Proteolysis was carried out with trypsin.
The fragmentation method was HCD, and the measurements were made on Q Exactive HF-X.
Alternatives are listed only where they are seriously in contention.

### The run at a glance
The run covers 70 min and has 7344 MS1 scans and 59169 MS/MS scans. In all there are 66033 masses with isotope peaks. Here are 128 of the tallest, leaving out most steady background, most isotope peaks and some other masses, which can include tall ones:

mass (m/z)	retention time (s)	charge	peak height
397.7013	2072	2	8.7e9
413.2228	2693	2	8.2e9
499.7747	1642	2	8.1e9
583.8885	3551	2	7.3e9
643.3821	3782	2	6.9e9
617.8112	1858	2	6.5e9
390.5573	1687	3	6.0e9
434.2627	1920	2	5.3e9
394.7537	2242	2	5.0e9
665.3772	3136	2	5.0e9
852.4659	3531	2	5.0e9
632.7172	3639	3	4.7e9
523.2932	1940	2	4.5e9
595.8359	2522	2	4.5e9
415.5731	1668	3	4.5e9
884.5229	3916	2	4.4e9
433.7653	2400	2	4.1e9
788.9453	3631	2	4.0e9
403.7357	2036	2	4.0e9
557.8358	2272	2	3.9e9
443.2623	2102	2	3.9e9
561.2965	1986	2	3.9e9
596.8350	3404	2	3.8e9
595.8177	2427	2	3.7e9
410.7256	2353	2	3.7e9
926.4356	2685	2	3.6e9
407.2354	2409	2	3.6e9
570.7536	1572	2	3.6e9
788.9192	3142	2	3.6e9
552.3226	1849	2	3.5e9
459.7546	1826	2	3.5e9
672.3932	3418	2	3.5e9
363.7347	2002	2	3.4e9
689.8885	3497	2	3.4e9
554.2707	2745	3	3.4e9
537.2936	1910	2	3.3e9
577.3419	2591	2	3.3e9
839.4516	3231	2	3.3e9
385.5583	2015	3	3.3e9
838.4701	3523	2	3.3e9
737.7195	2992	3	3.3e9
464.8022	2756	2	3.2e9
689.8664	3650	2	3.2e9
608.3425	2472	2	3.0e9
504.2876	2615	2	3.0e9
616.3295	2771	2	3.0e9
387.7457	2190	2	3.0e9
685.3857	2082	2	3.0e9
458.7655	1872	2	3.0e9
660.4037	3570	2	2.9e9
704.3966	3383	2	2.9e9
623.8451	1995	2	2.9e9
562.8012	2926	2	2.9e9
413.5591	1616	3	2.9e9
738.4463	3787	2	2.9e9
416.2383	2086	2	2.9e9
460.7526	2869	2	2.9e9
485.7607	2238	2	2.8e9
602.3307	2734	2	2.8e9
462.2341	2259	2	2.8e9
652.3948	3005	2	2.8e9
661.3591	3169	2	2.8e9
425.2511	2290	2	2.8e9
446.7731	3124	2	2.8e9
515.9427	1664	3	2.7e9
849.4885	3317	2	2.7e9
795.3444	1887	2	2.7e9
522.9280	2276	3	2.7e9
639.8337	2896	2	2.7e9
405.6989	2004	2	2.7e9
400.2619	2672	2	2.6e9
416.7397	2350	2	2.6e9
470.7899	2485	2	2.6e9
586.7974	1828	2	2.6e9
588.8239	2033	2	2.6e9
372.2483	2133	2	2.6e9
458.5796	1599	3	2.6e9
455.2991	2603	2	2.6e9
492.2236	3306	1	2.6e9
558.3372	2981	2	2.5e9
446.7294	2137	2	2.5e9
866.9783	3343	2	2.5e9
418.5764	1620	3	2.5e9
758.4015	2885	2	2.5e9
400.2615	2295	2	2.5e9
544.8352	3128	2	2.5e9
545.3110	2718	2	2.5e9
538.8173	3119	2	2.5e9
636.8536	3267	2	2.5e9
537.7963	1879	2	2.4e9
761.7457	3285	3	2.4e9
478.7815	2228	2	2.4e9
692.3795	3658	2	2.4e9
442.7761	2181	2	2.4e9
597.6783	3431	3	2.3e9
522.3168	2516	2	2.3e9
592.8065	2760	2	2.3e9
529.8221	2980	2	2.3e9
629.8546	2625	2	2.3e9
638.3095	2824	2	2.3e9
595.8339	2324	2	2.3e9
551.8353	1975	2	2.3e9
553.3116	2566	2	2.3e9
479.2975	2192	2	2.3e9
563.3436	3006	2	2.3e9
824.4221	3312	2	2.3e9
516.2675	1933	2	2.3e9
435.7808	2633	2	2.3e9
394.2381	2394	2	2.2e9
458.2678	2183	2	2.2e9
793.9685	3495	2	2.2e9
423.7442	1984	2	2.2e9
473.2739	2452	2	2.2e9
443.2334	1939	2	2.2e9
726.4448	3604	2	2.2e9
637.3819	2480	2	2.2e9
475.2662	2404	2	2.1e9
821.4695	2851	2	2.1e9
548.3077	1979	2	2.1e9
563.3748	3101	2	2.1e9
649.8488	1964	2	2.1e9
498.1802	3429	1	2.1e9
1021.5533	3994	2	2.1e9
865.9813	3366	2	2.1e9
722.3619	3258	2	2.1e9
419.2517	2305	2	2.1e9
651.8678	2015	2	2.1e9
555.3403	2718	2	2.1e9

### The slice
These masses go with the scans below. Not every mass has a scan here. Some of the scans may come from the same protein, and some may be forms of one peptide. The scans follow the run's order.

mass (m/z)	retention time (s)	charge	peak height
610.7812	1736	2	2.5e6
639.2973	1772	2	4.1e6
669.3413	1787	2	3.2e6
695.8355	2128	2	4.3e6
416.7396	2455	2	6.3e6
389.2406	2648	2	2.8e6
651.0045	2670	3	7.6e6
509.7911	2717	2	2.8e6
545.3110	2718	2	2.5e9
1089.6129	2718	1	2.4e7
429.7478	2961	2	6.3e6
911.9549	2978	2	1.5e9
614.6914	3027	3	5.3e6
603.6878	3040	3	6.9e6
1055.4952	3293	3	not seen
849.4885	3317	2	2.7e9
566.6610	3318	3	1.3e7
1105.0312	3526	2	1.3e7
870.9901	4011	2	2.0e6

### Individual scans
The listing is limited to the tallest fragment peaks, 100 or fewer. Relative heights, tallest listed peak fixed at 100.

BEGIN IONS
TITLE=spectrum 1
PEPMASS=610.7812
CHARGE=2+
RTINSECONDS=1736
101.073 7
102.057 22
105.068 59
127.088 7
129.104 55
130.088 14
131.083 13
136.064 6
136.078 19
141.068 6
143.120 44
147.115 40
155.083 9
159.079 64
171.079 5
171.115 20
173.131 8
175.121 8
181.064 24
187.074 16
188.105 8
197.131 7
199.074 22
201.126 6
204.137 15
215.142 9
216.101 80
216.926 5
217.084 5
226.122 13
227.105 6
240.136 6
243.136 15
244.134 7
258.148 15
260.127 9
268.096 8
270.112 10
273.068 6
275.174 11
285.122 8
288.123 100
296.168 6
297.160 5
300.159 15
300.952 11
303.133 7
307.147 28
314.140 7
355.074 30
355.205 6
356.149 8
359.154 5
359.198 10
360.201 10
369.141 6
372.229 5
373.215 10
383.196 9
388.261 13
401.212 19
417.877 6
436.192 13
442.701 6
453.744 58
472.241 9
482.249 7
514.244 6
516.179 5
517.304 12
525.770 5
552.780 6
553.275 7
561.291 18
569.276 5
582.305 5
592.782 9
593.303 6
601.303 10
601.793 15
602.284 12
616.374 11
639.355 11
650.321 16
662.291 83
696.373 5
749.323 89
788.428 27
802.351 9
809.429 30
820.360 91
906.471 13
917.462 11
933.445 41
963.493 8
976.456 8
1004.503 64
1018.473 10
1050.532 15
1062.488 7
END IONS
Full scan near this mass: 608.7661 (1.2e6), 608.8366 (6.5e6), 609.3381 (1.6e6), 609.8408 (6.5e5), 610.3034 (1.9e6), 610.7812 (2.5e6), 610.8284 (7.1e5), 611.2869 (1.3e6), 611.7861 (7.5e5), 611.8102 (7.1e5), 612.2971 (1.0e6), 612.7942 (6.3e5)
Fragment assignments: 147.115 -> y1; 307.147 -> y2; 436.192 -> y3; 662.291 -> y5; 749.323 -> y6; 820.360 -> y7; 933.445 -> y8; 1062.488 -> y9; 159.079 -> b2; 288.123 -> b3; 401.212 -> b4; 472.241 -> b5; 129.104 -> y1-H2O; 130.088 -> y1-NH3; 802.351 -> y7-H2O; 141.068 -> b2-H2O; 270.112 -> b3-H2O; 383.196 -> b4-H2O; 131.083 -> a2; 260.127 -> a3; 373.215 -> a4; 300.159 -> int GEL; 314.140 -> int SPE; 356.149 -> int PEE; 516.179 -> int PEEC[+57.0215]; 102.057 -> E immonium
Peptide call: TGELASPEEC[+57.0215]K
Certainty: probable, 90%
Protein: Fructose-1,6-bisphosphate aldolase, class II (fba, A0A1D2LKQ5)

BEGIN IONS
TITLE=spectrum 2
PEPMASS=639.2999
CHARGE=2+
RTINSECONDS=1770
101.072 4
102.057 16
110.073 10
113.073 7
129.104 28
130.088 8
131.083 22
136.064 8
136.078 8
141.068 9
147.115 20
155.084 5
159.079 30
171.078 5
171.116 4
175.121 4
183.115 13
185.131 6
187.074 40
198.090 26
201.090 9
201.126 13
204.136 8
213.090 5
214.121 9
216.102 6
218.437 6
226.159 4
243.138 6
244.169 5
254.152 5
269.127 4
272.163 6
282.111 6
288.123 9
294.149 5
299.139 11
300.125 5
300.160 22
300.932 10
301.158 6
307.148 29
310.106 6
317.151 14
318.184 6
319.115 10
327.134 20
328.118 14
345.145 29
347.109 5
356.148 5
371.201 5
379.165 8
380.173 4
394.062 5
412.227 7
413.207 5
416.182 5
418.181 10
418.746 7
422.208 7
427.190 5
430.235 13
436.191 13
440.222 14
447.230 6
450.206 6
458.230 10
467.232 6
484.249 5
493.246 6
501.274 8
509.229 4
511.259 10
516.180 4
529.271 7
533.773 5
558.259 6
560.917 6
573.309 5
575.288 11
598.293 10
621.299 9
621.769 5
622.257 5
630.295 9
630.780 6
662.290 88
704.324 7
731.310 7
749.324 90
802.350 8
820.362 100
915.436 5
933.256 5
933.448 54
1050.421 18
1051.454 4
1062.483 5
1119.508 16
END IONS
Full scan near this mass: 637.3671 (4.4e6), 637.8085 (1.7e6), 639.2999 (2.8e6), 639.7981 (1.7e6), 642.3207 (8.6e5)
Relative to scan 1, the neutral mass is about 57.04 Da heavier. Recurring here: scan 1's y1, y2, y3, y5, y6, y7, y8 and y9. Moved by the same mass: scan 1's b5 to 529.271 (b6 here).
Fragment assignments: 147.115 -> y1; 307.148 -> y2; 436.191 -> y3; 662.290 -> y5; 749.324 -> y6; 820.362 -> y7; 933.448 -> y8; 467.232 -> y8++; 1062.483 -> y9; 1119.508 -> y10; 159.079 -> b2; 216.102 -> b3; 345.145 -> b4; 458.230 -> b5; 529.271 -> b6; 129.104 -> y1-H2O; 130.088 -> y1-NH3; 418.181 -> y3-H2O; 731.310 -> y6-H2O; 802.350 -> y7-H2O; 915.436 -> y8-H2O; 141.068 -> b2-H2O; 198.090 -> b3-H2O; 327.134 -> b4-H2O; 440.222 -> b5-H2O; 511.259 -> b6-H2O; 598.293 -> b7-H2O; 131.083 -> a2; 317.151 -> a4; 430.235 -> a5; 501.274 -> a6; 630.295 -> prec-H2O++; 630.780 -> prec-NH3++; 185.131 -> int LA; 187.074 -> int GE; 243.138 -> int EL; 254.152 -> int LAS-H2O; 272.163 -> int LAS; 288.123 -> int TGE; 300.160 -> int GEL; 356.148 -> int PEE; 516.180 -> int PEEC[+57.0215]; 102.057 -> E immonium
Peptide call: GTGELASPEEC[+57.0215]K
Certainty: confident, 99%
Protein: Fructose-1,6-bisphosphate aldolase, class II (fba, A0A1D2LKQ5)

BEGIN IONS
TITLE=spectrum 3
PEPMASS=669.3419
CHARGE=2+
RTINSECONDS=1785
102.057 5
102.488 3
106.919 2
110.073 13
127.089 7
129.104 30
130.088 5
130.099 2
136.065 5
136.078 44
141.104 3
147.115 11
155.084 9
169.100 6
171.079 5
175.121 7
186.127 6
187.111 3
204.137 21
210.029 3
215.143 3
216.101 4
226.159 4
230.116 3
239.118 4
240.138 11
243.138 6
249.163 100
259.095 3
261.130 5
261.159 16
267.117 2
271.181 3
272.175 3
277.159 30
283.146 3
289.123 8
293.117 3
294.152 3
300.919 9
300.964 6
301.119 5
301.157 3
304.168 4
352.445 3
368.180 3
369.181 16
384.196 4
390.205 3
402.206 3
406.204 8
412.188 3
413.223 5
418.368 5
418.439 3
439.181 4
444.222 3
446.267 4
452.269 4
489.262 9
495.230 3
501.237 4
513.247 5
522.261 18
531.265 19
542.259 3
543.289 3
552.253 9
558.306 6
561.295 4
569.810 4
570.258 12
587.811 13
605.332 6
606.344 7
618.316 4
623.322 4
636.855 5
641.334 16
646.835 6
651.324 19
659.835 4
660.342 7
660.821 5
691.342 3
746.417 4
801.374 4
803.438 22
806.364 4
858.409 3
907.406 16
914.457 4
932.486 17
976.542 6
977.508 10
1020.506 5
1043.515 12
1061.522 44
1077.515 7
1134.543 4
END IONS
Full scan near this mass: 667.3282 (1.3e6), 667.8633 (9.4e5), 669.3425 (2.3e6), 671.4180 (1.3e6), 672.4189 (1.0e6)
Fragment assignments: 147.115 -> y1; 204.137 -> y2; 446.267 -> y4; 561.295 -> y5; 746.417 -> y6; 803.438 -> y7; 932.486 -> y8; 1061.522 -> y9; 531.265 -> y9++; 587.811 -> y10++; 277.159 -> b2; 406.204 -> b3; 1134.543 -> b9; 129.104 -> y1-H2O; 130.088 -> y1-NH3; 186.127 -> y2-H2O; 187.111 -> y2-NH3; 543.289 -> y5-H2O; 1043.515 -> y9-H2O; 522.261 -> y9-H2O++; 249.163 -> a2; 660.342 -> prec-H2O++; 215.143 -> int IE-CO; 243.138 -> int IE; 259.095 -> int EE; 301.157 -> int K[+57.0215]D; 501.237 -> int EEGK[+57.0215]; 102.057 -> E immonium; 136.078 -> Y immonium
Peptide call: YIEEGK[+57.0215]DLEGK
Certainty: possible, 50%
Not ruled out: YIEEGKD[+57.0215]LEGK, unlikely, 15%; YIEEGKDLE[+57.0215]GK, unlikely, 5%
Protein: Fructose-1,6-bisphosphate aldolase, class II (fba, A0A1D2LKQ5), if the peptide is right

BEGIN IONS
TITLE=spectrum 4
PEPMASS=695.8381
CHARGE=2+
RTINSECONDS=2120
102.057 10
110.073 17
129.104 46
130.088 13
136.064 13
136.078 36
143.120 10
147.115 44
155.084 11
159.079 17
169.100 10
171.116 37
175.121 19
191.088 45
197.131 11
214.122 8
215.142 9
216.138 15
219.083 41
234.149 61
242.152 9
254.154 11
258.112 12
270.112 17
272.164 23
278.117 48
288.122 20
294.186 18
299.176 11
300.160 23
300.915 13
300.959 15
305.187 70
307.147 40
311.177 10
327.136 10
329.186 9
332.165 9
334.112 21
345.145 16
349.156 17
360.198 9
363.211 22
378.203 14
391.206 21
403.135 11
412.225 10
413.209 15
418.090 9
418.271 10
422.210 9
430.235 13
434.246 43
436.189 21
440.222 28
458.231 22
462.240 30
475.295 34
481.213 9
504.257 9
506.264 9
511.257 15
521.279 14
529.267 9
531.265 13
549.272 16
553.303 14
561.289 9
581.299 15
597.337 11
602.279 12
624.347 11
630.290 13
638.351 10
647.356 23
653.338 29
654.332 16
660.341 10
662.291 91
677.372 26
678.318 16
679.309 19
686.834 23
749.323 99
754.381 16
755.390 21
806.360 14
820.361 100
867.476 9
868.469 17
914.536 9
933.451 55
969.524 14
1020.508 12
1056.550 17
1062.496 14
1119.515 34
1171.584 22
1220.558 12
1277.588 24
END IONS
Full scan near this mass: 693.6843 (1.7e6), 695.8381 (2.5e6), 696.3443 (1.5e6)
Against scan 2, the neutral mass is about 113.08 Da heavier. The peaks in common include scan 2's y2, y3, y5, y6, y7, y8, y9 and y10. Shifted by that mass: scan 2's b3 to 329.186 (b4 here), b4 to 458.231 (b5 here).
Fragment assignments: 147.115 -> y1; 307.147 -> y2; 436.189 -> y3; 662.291 -> y5; 749.323 -> y6; 820.361 -> y7; 933.451 -> y8; 1062.496 -> y9; 1119.515 -> y10; 1220.558 -> y11; 1277.588 -> y12; 171.116 -> b2; 272.164 -> b3; 329.186 -> b4; 458.231 -> b5; 129.104 -> y1-H2O; 130.088 -> y1-NH3; 602.279 -> y11-NH3++; 630.290 -> y12-H2O++; 254.154 -> b3-H2O; 311.177 -> b4-H2O; 440.222 -> b5-H2O; 553.303 -> b6-H2O; 624.347 -> b7-H2O; 143.120 -> a2; 430.235 -> a5; 686.834 -> prec-H2O++; 270.112 -> int TGE-H2O; 288.122 -> int TGE; 300.160 -> int GEL; 345.145 -> int GTGE; 102.057 -> E immonium
Peptide call: IGTGELASPEEC[+57.0215]K
Certainty: confident, 99%
Protein: Fructose-1,6-bisphosphate aldolase, class II (fba, A0A1D2LKQ5)

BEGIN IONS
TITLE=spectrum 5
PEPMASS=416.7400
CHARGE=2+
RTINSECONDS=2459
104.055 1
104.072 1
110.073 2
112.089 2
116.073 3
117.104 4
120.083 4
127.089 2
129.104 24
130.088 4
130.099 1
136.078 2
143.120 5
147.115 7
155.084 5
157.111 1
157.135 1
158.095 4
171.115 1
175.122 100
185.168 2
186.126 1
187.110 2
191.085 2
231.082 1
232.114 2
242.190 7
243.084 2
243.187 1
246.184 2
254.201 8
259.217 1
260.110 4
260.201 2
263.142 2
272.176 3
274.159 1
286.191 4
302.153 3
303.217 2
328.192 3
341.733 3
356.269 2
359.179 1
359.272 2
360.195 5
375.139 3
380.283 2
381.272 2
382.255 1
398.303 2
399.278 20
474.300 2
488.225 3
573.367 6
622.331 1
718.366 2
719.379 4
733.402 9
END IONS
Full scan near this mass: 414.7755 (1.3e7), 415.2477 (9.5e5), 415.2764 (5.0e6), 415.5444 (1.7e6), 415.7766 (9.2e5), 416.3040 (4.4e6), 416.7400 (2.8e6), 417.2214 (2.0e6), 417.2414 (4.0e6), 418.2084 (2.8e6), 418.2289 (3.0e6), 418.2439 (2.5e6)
Fragment assignments: 147.115 -> y1; 246.184 -> y2; 359.272 -> y3; 474.300 -> y4; 573.367 -> y5; 733.402 -> y6; 260.110 -> b2; 359.179 -> b3; 129.104 -> y1-H2O; 130.088 -> y1-NH3; 232.114 -> a2
Peptide call: VC[+57.0215]VDLVK
Certainty: probable, 90%
Protein: Fructose-1,6-bisphosphate aldolase, class II (fba, A0A1D2LKQ5)

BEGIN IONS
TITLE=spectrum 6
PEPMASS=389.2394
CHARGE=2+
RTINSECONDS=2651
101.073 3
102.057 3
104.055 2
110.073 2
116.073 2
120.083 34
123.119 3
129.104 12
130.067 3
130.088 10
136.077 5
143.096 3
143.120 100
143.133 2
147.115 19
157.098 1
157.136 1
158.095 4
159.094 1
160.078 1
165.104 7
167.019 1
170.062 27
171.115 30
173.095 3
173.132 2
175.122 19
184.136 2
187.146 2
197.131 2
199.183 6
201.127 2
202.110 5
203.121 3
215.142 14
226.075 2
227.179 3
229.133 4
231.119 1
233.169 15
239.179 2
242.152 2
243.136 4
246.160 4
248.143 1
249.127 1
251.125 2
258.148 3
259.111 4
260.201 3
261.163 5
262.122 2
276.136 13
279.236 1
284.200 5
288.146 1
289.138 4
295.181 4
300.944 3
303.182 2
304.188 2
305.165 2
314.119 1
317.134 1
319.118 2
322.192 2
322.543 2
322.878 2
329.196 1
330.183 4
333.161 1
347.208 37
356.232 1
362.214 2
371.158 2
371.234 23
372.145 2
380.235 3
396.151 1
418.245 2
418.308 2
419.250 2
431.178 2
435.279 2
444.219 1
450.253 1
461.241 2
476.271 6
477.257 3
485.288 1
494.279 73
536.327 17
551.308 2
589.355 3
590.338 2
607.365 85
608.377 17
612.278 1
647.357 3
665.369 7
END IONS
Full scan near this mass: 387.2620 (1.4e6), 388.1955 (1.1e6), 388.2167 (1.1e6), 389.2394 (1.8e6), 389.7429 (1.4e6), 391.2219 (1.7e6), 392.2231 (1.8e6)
Fragment assignments: 175.122 -> y1; 246.160 -> y2; 347.208 -> y3; 494.279 -> y4; 607.365 -> y5; 304.188 -> y5++; 171.115 -> b2; 284.200 -> b3; 158.095 -> y1-NH3; 229.133 -> y2-NH3; 329.196 -> y3-H2O; 330.183 -> y3-NH3; 476.271 -> y4-H2O; 477.257 -> y4-NH3; 589.355 -> y5-H2O; 590.338 -> y5-NH3; 295.181 -> y5-H2O++; 143.120 -> a2; 380.235 -> prec-H2O++; 173.095 -> int TA; 199.183 -> int IL-CO; 227.179 -> int IL; 233.169 -> int LF-CO; 249.127 -> int FT; 261.163 -> int LF; 362.214 -> int LFT; 120.083 -> F immonium
Peptide call: GILFTAR
Certainty: probable, 90%
Protein: Sigma-w pathway protein ysdB (BTBSAS_30024, A0A1D2L831)

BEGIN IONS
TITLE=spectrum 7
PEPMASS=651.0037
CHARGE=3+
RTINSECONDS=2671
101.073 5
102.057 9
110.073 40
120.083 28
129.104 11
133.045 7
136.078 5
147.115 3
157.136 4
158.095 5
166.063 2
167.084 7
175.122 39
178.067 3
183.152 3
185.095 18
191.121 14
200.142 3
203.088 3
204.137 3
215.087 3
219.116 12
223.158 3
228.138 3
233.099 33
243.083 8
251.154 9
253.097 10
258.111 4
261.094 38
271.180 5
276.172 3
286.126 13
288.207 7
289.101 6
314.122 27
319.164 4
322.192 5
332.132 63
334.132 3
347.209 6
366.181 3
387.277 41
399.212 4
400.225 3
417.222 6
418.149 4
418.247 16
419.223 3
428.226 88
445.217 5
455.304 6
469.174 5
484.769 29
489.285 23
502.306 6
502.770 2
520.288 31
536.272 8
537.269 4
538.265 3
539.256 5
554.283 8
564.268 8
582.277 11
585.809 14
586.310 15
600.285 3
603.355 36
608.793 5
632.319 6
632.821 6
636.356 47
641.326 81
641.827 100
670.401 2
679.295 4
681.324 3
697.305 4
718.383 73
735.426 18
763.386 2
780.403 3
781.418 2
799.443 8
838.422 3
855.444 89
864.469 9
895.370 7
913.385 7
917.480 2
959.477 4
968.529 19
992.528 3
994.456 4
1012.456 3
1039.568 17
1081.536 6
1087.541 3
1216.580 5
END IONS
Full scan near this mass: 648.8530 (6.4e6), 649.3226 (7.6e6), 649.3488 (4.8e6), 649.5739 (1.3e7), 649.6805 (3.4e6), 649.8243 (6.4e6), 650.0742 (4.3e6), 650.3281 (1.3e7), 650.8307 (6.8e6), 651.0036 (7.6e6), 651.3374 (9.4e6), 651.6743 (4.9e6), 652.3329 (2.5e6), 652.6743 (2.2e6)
Fragment assignments: 175.122 -> y1; 276.172 -> y2; 347.209 -> y3; 418.247 -> y4; 489.285 -> y5; 636.356 -> y6; 735.426 -> y7; 864.469 -> y8; 992.528 -> y9; 455.304 -> b4; 670.401 -> b6; 799.443 -> b7; 400.225 -> b7++; 959.477 -> b8; 1087.541 -> b9; 1216.580 -> b10; 608.793 -> b10++; 838.422 -> b15++; 158.095 -> y1-NH3; 600.285 -> b10-NH3++; 418.149 -> int EC[+57.0215]Q; 101.073 -> Q immonium; 102.057 -> E immonium; 120.083 -> F immonium; 133.045 -> C(cam) immonium
Peptide call: KINVNTEC[+57.0215]QEVFAAATR
Certainty: confident, 99%
Protein: Fructose-1,6-bisphosphate aldolase, class II (fba, A0A1D2LKQ5)

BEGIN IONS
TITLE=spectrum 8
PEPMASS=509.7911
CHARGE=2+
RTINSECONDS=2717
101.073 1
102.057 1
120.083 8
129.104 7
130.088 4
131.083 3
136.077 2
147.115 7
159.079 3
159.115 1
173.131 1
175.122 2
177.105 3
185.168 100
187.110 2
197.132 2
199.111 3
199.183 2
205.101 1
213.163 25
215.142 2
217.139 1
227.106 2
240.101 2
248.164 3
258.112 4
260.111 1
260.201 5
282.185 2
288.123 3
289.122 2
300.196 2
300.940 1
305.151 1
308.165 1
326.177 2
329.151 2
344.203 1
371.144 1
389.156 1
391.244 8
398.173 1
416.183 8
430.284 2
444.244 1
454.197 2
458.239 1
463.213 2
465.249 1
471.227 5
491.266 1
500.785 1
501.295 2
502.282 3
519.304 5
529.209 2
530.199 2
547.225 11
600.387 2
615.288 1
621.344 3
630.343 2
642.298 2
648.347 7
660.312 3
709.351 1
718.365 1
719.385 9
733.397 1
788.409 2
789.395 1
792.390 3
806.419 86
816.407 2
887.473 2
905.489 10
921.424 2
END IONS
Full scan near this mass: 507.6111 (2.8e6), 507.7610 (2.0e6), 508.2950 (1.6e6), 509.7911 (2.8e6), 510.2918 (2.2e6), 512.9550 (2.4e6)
Fragment assignments: 147.115 -> y1; 260.201 -> y2; 391.244 -> y3; 519.304 -> y4; 648.347 -> y5; 719.385 -> y6; 806.419 -> y7; 905.489 -> y8; 213.163 -> b2; 300.196 -> b3; 129.104 -> y1-H2O; 130.088 -> y1-NH3; 501.295 -> y4-H2O; 502.282 -> y4-NH3; 630.343 -> y5-H2O; 788.409 -> y7-H2O; 789.395 -> y7-NH3; 887.473 -> y8-H2O; 444.244 -> y8-H2O++; 282.185 -> b3-H2O; 185.168 -> a2; 500.785 -> prec-H2O++; 131.083 -> int SA-CO; 159.079 -> int SA; 159.115 -> int VS-CO; 187.110 -> int VS; 240.101 -> int EQ-H2O; 258.112 -> int EQ; 260.111 -> int QM; 288.123 -> int SAE; 329.151 -> int AEQ; 371.144 -> int EQM-H2O; 389.156 -> int EQM; 416.183 -> int SAEQ; 101.073 -> Q immonium; 102.057 -> E immonium
Peptide call: LVSAEQMLK
Certainty: confident, 99%
Protein: Fructose-1,6-bisphosphate aldolase, class II (fba, A0A1D2LKQ5)

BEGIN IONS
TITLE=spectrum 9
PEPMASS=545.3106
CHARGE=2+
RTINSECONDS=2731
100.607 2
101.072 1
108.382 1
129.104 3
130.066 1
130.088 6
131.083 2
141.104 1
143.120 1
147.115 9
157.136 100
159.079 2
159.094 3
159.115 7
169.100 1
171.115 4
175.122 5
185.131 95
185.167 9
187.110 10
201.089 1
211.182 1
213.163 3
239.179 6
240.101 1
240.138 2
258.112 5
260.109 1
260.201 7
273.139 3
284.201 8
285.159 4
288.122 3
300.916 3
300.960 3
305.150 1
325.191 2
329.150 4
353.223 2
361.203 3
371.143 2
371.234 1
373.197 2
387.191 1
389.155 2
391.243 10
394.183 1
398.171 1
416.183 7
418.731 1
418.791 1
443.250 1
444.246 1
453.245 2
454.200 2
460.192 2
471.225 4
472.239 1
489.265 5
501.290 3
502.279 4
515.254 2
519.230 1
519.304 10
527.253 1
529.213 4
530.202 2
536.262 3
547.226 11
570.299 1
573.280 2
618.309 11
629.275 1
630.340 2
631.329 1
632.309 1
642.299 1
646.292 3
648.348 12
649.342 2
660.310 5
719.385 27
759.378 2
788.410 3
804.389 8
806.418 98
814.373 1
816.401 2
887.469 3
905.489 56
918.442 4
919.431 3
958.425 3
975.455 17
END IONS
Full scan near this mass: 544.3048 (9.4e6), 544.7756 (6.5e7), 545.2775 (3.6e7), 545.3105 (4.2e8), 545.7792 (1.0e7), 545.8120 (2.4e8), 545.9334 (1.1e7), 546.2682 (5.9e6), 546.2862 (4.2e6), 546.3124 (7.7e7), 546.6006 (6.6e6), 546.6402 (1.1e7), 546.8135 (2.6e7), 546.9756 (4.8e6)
Against scan 8, this peptide measures about 71.04 Da heavier. The two peak together, so the shorter may have broken off the longer in the ion source. The peaks in common include that scan's y1, y2, y3, y4, y5, y6, y7 and y8. Shifted by that mass: scan 8's b2 to 284.201 (b3 here), b3 to 371.234 (b4 here).
Fragment assignments: 147.115 -> y1; 260.201 -> y2; 391.243 -> y3; 519.304 -> y4; 648.348 -> y5; 719.385 -> y6; 806.418 -> y7; 905.489 -> y8; 453.245 -> y8++; 185.131 -> b2; 284.201 -> b3; 371.234 -> b4; 129.104 -> y1-H2O; 130.088 -> y1-NH3; 501.290 -> y4-H2O; 502.279 -> y4-NH3; 630.340 -> y5-H2O; 788.410 -> y7-H2O; 444.246 -> y8-H2O++; 353.223 -> b4-H2O; 157.136 -> a2; 131.083 -> int SA-CO; 159.079 -> int SA; 159.115 -> int VS-CO; 169.100 -> int VS-H2O; 185.167 -> int LV-CO; 187.110 -> int VS; 201.089 -> int AE; 213.163 -> int LV; 240.101 -> int EQ-H2O; 258.112 -> int EQ; 260.109 -> int QM; 288.122 -> int SAE; 329.150 -> int AEQ; 371.143 -> int EQM-H2O; 373.197 -> int QML; 387.191 -> int VSAE; 389.155 -> int EQM; 416.183 -> int SAEQ; 460.192 -> int AEQM; 101.072 -> Q immonium
Peptide call: ALVSAEQMLK
Certainty: confident, 99%
Protein: Fructose-1,6-bisphosphate aldolase, class II (fba, A0A1D2LKQ5)

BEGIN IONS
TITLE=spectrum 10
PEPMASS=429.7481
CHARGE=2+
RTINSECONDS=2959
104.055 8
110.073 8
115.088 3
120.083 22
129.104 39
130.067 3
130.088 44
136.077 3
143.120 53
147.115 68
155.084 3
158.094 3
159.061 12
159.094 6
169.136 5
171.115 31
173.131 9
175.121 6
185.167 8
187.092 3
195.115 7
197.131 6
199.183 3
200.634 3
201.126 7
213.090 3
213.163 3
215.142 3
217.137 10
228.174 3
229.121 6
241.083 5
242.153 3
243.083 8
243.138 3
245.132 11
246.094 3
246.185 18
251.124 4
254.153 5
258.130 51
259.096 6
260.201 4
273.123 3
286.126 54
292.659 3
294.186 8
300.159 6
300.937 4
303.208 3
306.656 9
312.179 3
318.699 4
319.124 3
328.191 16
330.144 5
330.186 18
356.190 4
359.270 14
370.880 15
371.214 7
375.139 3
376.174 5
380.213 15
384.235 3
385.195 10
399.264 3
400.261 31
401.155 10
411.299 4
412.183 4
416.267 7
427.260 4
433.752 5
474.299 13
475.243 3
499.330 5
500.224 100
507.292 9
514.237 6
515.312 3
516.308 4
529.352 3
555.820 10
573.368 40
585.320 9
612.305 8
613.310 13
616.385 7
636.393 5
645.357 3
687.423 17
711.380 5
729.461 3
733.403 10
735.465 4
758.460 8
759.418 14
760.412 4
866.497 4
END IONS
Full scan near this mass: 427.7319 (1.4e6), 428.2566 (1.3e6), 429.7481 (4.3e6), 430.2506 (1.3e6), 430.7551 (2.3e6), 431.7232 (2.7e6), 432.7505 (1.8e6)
Relative to scan 5, the neutral mass is about 26.02 Da heavier. Shared peaks include that scan's y1, y2, y3, y4, y5 and y6. Moved by the same mass: that scan's b2 to 286.126, b3 to 385.195.
Fragment assignments: 147.115 -> y1; 246.185 -> y2; 359.270 -> y3; 474.299 -> y4; 573.368 -> y5; 733.403 -> y6; 286.126 -> b2; 385.195 -> b3; 500.224 -> b4; 613.310 -> b5; 129.104 -> y1-H2O; 130.088 -> y1-NH3; 228.174 -> y2-H2O; 258.130 -> a2; 328.191 -> int VDL; 375.139 -> int C[+57.0215]VD; 427.260 -> int VDLV
Peptide call: [+26.0157]-VC[+57.0215]VDLVK
Certainty: probable, 90%
Protein: Fructose-1,6-bisphosphate aldolase, class II (fba, A0A1D2LKQ5)

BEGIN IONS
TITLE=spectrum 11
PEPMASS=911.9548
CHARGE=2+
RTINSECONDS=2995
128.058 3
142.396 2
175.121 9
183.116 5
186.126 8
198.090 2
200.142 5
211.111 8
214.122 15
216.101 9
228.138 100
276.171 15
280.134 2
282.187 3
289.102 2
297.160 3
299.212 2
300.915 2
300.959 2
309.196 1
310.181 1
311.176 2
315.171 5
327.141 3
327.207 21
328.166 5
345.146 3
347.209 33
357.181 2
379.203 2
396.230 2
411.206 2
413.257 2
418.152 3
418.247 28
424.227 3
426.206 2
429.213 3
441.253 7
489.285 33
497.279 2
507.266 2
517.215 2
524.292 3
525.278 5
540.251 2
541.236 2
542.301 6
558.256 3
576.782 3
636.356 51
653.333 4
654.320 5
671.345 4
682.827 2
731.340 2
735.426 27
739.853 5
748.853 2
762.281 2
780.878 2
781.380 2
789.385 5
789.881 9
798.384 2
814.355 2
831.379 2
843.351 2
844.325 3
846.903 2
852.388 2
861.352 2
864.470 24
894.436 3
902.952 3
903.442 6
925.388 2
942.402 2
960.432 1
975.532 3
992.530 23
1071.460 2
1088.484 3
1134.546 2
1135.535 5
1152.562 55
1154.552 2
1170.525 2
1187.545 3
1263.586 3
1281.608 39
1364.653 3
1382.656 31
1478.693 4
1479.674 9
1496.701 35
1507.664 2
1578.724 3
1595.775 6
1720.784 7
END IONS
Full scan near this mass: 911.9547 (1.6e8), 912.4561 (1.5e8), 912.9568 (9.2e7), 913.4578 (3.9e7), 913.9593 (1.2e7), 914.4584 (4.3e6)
Relative to scan 7, the neutral mass is about 128.09 Da lighter. The peaks in common include that scan's y2, y3, y4, y5, y6, y7, y8 and y9. Moved by the same mass: scan 7's b4 to 327.207 (b3 here), b6 to 542.301 (b5 here), b7 to 671.345 (b6 here), b8 to 831.379 (b7 here), b10 to 1088.484 (b9 here).
Fragment assignments: 175.121 -> y1; 276.171 -> y2; 347.209 -> y3; 418.247 -> y4; 489.285 -> y5; 636.356 -> y6; 735.426 -> y7; 864.470 -> y8; 992.530 -> y9; 1152.562 -> y10; 576.782 -> y10++; 1281.608 -> y11; 1382.656 -> y12; 1496.701 -> y13; 748.853 -> y13++; 1595.775 -> y14; 798.384 -> y14++; 228.138 -> b2; 327.207 -> b3; 441.253 -> b4; 542.301 -> b5; 671.345 -> b6; 831.379 -> b7; 1088.484 -> b9; 1187.545 -> b10; 1134.546 -> y10-H2O; 1135.535 -> y10-NH3; 1263.586 -> y11-H2O; 1364.653 -> y12-H2O; 682.827 -> y12-H2O++; 1478.693 -> y13-H2O; 1479.674 -> y13-NH3; 739.853 -> y13-H2O++; 789.385 -> y14-H2O++; 789.881 -> y14-NH3++; 846.903 -> y15-NH3++; 211.111 -> b2-NH3; 309.196 -> b3-H2O; 310.181 -> b3-NH3; 424.227 -> b4-NH3; 524.292 -> b5-H2O; 525.278 -> b5-NH3; 653.333 -> b6-H2O; 654.320 -> b6-NH3; 814.355 -> b7-NH3; 1071.460 -> b9-NH3; 1170.525 -> b10-NH3; 200.142 -> a2; 299.212 -> a3; 413.257 -> a4; 902.952 -> prec-H2O++; 903.442 -> prec-NH3++; 186.126 -> int NV-CO; 198.090 -> int NT-H2O; 214.122 -> int NV; 216.101 -> int NT; 289.102 -> int C[+57.0215]Q; 297.160 -> int VNT-H2O; 315.171 -> int VNT; 328.166 -> int NVN; 345.146 -> int NTE; 357.181 -> int QEV; 429.213 -> int NVNT; 517.215 -> int C[+57.0215]QEV
Peptide call: INVNTEC[+57.0215]QEVFAAATR
Certainty: confident, 98%
Protein: Fructose-1,6-bisphosphate aldolase, class II (fba, A0A1D2LKQ5)

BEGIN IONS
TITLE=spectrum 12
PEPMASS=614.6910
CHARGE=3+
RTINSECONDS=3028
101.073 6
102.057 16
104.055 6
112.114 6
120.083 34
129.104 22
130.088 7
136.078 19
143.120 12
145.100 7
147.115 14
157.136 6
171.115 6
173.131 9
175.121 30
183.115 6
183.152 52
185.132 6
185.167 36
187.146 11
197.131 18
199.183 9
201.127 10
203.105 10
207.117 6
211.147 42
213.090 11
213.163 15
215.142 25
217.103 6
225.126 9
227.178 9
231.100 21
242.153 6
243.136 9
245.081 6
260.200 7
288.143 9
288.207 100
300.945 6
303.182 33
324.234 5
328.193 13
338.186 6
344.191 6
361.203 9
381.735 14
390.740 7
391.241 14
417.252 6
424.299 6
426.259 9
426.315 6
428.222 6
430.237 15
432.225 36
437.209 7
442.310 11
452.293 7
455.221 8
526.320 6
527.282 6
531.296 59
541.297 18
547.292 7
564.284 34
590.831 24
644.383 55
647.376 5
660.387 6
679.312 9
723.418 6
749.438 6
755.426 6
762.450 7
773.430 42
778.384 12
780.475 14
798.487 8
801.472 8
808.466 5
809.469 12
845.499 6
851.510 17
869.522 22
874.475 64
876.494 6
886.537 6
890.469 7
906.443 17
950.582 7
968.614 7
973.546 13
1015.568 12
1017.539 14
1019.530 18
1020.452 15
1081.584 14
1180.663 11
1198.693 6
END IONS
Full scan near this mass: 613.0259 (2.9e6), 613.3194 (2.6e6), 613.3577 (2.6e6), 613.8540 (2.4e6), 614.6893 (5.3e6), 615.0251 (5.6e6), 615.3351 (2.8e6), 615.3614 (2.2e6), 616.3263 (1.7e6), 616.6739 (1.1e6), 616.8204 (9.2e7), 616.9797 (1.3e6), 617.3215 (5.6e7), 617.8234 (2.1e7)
Fragment assignments: 175.121 -> y1; 303.182 -> y2; 432.225 -> y3; 531.296 -> y4; 644.383 -> y5; 773.430 -> y6; 874.475 -> y7; 973.546 -> y8; 426.315 -> b4; 798.487 -> b8; 869.522 -> b9; 1198.693 -> b12; 780.475 -> b8-H2O; 390.740 -> b8-H2O++; 851.510 -> b9-H2O; 426.259 -> b9-H2O++; 950.582 -> b10-H2O; 526.320 -> b11-H2O++; 1180.663 -> b12-H2O; 101.073 -> Q immonium; 102.057 -> E immonium
Peptide call: KLLAP[+15.9949]GTTAVTELVEQR
Certainty: possible, 55%
Protein: Fructose-1,6-bisphosphate aldolase, class II (fba, A0A1D2LKQ5), if the peptide is right

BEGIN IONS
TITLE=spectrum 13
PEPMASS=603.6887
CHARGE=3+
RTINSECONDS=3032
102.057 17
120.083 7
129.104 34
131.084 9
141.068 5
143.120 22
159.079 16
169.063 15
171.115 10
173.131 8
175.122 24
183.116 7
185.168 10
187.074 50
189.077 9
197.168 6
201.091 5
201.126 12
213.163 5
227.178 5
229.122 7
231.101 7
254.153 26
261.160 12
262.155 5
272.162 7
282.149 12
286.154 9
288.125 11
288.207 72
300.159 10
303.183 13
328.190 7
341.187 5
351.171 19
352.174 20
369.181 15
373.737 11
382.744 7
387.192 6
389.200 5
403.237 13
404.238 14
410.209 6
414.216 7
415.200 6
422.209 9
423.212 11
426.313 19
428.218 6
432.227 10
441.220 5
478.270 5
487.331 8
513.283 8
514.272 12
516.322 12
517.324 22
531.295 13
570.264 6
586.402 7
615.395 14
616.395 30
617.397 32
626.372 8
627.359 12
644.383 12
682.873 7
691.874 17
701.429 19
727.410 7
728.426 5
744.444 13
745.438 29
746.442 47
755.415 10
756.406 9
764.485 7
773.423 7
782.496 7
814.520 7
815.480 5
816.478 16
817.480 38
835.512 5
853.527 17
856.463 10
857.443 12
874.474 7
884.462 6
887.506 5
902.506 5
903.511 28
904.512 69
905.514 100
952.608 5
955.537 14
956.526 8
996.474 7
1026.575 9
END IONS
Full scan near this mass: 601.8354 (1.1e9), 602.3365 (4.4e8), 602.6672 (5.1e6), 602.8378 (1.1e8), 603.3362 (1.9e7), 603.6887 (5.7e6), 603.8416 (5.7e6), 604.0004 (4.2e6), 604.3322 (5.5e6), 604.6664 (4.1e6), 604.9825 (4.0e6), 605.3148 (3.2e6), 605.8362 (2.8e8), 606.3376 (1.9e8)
Fragment assignments: none
Peptide call: unassigned

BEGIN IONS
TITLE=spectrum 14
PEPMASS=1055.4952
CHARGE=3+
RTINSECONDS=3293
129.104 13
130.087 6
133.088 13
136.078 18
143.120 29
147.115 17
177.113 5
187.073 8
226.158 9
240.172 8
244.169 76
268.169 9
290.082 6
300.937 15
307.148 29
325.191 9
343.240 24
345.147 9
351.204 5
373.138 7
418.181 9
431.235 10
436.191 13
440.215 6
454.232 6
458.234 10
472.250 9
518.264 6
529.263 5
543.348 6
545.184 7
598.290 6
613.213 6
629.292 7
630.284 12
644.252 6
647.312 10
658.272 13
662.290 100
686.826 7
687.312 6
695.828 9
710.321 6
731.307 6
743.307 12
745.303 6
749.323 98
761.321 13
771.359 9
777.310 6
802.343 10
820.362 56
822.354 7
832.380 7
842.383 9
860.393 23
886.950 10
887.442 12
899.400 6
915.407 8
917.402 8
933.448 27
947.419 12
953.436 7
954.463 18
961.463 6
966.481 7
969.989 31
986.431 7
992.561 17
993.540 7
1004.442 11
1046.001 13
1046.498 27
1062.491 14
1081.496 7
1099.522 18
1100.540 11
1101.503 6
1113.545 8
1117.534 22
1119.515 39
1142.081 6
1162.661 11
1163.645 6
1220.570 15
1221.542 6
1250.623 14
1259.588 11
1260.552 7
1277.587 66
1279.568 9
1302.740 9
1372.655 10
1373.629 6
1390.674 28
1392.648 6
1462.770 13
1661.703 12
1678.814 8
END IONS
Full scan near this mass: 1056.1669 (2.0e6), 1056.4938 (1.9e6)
Compared with scan 4, this peptide measures about 1773.80 Da heavier. The peaks in common include that scan's y5, y6, y7, y8, y9, y10, y11 and y12.
Fragment assignments: 147.115 -> y1; 307.148 -> y2; 436.191 -> y3; 662.290 -> y5; 749.323 -> y6; 820.362 -> y7; 933.448 -> y8; 1062.491 -> y9; 1119.515 -> y10; 1220.570 -> y11; 1277.587 -> y12; 1390.674 -> y13; 472.250 -> b5; 761.321 -> b7; 860.393 -> b8; 1004.442 -> b10; 1117.534 -> b11; 1661.703 -> b17; 130.087 -> y1-NH3; 418.181 -> y3-H2O; 731.307 -> y6-H2O; 802.343 -> y7-H2O; 1101.503 -> y10-H2O; 1259.588 -> y12-H2O; 1260.552 -> y12-NH3; 630.284 -> y12-H2O++; 1372.655 -> y13-H2O; 1373.629 -> y13-NH3; 686.826 -> y13-H2O++; 325.191 -> b4-H2O; 454.232 -> b5-H2O; 743.307 -> b7-H2O; 842.383 -> b8-H2O; 899.400 -> b9-H2O; 986.431 -> b10-H2O; 1099.522 -> b11-H2O; 129.104 -> a2; 187.073 -> int GE; 290.082 -> int EC[+57.0215]; 345.147 -> int GTGE; 373.138 -> int GGEE
Peptide call: GVSVEC[+57.0215]EVGSIGGEEDGIIGTGELASPEEC[+57.0215]K
Certainty: confident, 99%
Protein: Fructose-1,6-bisphosphate aldolase, class II (fba, A0A1D2LKQ5)

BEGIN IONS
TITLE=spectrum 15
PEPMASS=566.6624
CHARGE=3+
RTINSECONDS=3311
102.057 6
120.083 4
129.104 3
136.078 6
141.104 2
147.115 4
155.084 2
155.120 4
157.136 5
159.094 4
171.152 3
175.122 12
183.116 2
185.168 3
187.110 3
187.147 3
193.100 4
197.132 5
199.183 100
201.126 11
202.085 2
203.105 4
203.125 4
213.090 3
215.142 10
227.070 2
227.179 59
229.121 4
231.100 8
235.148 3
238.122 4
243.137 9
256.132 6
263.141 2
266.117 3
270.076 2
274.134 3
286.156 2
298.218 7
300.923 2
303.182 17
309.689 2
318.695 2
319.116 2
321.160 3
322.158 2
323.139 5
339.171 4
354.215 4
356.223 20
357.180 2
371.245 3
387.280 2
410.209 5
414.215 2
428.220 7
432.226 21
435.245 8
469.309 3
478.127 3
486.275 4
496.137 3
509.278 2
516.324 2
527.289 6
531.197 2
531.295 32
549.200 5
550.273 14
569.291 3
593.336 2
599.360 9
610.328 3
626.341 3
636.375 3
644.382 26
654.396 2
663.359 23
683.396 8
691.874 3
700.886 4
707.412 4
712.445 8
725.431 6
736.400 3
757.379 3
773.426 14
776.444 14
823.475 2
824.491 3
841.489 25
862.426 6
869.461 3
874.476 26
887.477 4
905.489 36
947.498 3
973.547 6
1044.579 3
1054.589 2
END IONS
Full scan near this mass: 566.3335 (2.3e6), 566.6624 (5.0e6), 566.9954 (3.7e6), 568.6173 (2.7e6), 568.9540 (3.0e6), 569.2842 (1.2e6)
Fragment assignments: 175.122 -> y1; 303.182 -> y2; 432.226 -> y3; 531.295 -> y4; 644.382 -> y5; 773.426 -> y6; 874.476 -> y7; 973.547 -> y8; 1044.579 -> y9; 700.886 -> y13++; 736.400 -> y14++; 227.179 -> b2; 298.218 -> b3; 654.396 -> b7; 725.431 -> b8; 824.491 -> b9; 1054.589 -> b11; 286.156 -> y2-NH3; 414.215 -> y3-H2O; 691.874 -> y13-H2O++; 636.375 -> b7-H2O; 707.412 -> b8-H2O; 199.183 -> a2; 155.084 -> int PG; 183.116 -> int VT-H2O; 201.126 -> int VT; 203.105 -> int TT; 213.090 -> int TE-H2O; 215.142 -> int EL-CO; 229.121 -> int VE; 231.100 -> int TE; 238.122 -> int PGT-H2O; 243.137 -> int EL; 256.132 -> int PGT; 339.171 -> int VEQ-H2O; 357.180 -> int VEQ; 428.220 -> int PGTTA; 527.289 -> int PGTTAV; 102.057 -> E immonium
Peptide call: LLAPGTTAVTELVEQR
Certainty: confident, 99%
Protein: Fructose-1,6-bisphosphate aldolase, class II (fba, A0A1D2LKQ5)

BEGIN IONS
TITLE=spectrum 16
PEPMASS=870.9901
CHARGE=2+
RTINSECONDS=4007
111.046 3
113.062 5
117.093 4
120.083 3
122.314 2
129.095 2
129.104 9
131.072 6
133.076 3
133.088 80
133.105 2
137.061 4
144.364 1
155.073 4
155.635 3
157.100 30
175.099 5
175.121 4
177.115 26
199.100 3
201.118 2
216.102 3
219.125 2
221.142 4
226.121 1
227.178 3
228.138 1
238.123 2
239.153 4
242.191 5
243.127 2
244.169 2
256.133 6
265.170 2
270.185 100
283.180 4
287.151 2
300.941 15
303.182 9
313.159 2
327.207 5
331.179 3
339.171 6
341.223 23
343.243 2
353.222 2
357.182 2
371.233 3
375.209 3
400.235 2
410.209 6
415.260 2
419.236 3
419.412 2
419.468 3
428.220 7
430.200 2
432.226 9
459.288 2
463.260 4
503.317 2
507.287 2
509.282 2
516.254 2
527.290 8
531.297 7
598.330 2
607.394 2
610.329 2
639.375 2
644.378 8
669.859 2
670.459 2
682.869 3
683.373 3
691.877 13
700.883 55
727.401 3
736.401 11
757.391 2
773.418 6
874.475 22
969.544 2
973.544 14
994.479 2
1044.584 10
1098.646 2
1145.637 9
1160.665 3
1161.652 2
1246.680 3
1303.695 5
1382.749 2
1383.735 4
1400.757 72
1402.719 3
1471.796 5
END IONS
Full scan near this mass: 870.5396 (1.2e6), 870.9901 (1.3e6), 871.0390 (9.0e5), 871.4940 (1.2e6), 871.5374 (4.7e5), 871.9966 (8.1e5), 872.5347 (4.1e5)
Against scan 15, the neutral mass is about 43.00 Da heavier. The peaks in common include scan 15's y3, y4, y5, y7, y8, y9, y13++ and y14++. Shifted by that mass: scan 15's b2 to 270.185, b3 to 341.223.
Fragment assignments: 175.121 -> y1; 303.182 -> y2; 432.226 -> y3; 531.297 -> y4; 644.378 -> y5; 874.475 -> y7; 973.544 -> y8; 1044.584 -> y9; 1145.637 -> y10; 1246.680 -> y11; 1303.695 -> y12; 1400.757 -> y13; 700.883 -> y13++; 1471.796 -> y14; 736.401 -> y14++; 157.100 -> b1; 270.185 -> b2; 341.223 -> b3; 1382.749 -> y13-H2O; 1383.735 -> y13-NH3; 691.877 -> y13-H2O++; 727.401 -> y14-H2O++; 129.104 -> a1; 242.191 -> a2; 226.121 -> int APG; 238.123 -> int PGT-H2O; 256.133 -> int PGT; 339.171 -> int VEQ-H2O; 357.182 -> int VEQ; 428.220 -> int PGTTA; 527.290 -> int PGTTAV
Peptide call: [+43.0058]-LLAPGTTAVTELVEQR
Certainty: probable, 90%
Protein: Fructose-1,6-bisphosphate aldolase, class II (fba, A0A1D2LKQ5)

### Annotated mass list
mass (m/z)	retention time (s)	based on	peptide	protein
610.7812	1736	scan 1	TGELASPEEC[+57.0215]K	fba
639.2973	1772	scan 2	GTGELASPEEC[+57.0215]K	fba
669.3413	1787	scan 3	YIEEGK[+57.0215]DLEGK (uncertain)	fba, if the peptide is right
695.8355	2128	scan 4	IGTGELASPEEC[+57.0215]K	fba
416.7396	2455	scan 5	VC[+57.0215]VDLVK	fba
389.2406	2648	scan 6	GILFTAR	Sigma-w pathway protein ysdB (A0A1D2L831)
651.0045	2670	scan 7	KINVNTEC[+57.0215]QEVFAAATR	fba
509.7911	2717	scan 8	LVSAEQMLK	fba
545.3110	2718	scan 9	ALVSAEQMLK	fba
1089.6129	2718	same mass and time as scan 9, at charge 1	ALVSAEQMLK	fba
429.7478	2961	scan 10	[+26.0157]-VC[+57.0215]VDLVK	fba
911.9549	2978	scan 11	INVNTEC[+57.0215]QEVFAAATR	fba
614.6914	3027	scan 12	KLLAP[+15.9949]GTTAVTELVEQR (uncertain)	fba, if the peptide is right
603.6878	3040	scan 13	unknown	-
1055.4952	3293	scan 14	GVSVEC[+57.0215]EVGSIGGEEDGIIGTGELASPEEC[+57.0215]K	fba
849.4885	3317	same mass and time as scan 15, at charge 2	LLAPGTTAVTELVEQR	fba
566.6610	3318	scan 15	LLAPGTTAVTELVEQR	fba
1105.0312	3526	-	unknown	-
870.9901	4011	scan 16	[+43.0058]-LLAPGTTAVTELVEQR	fba

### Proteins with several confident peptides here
- Scans 1, 2, 4, 5, 7, 8, 9, 10, 11, 14, 15 and 16: 10 peptides of Fructose-1,6-bisphosphate aldolase, class II (fba, A0A1D2LKQ5). These scans cover residues 2-11, 62-68, 130-160, 228-244 and 263-278 of its 288 residues. Scans 3 and 12 may belong here too.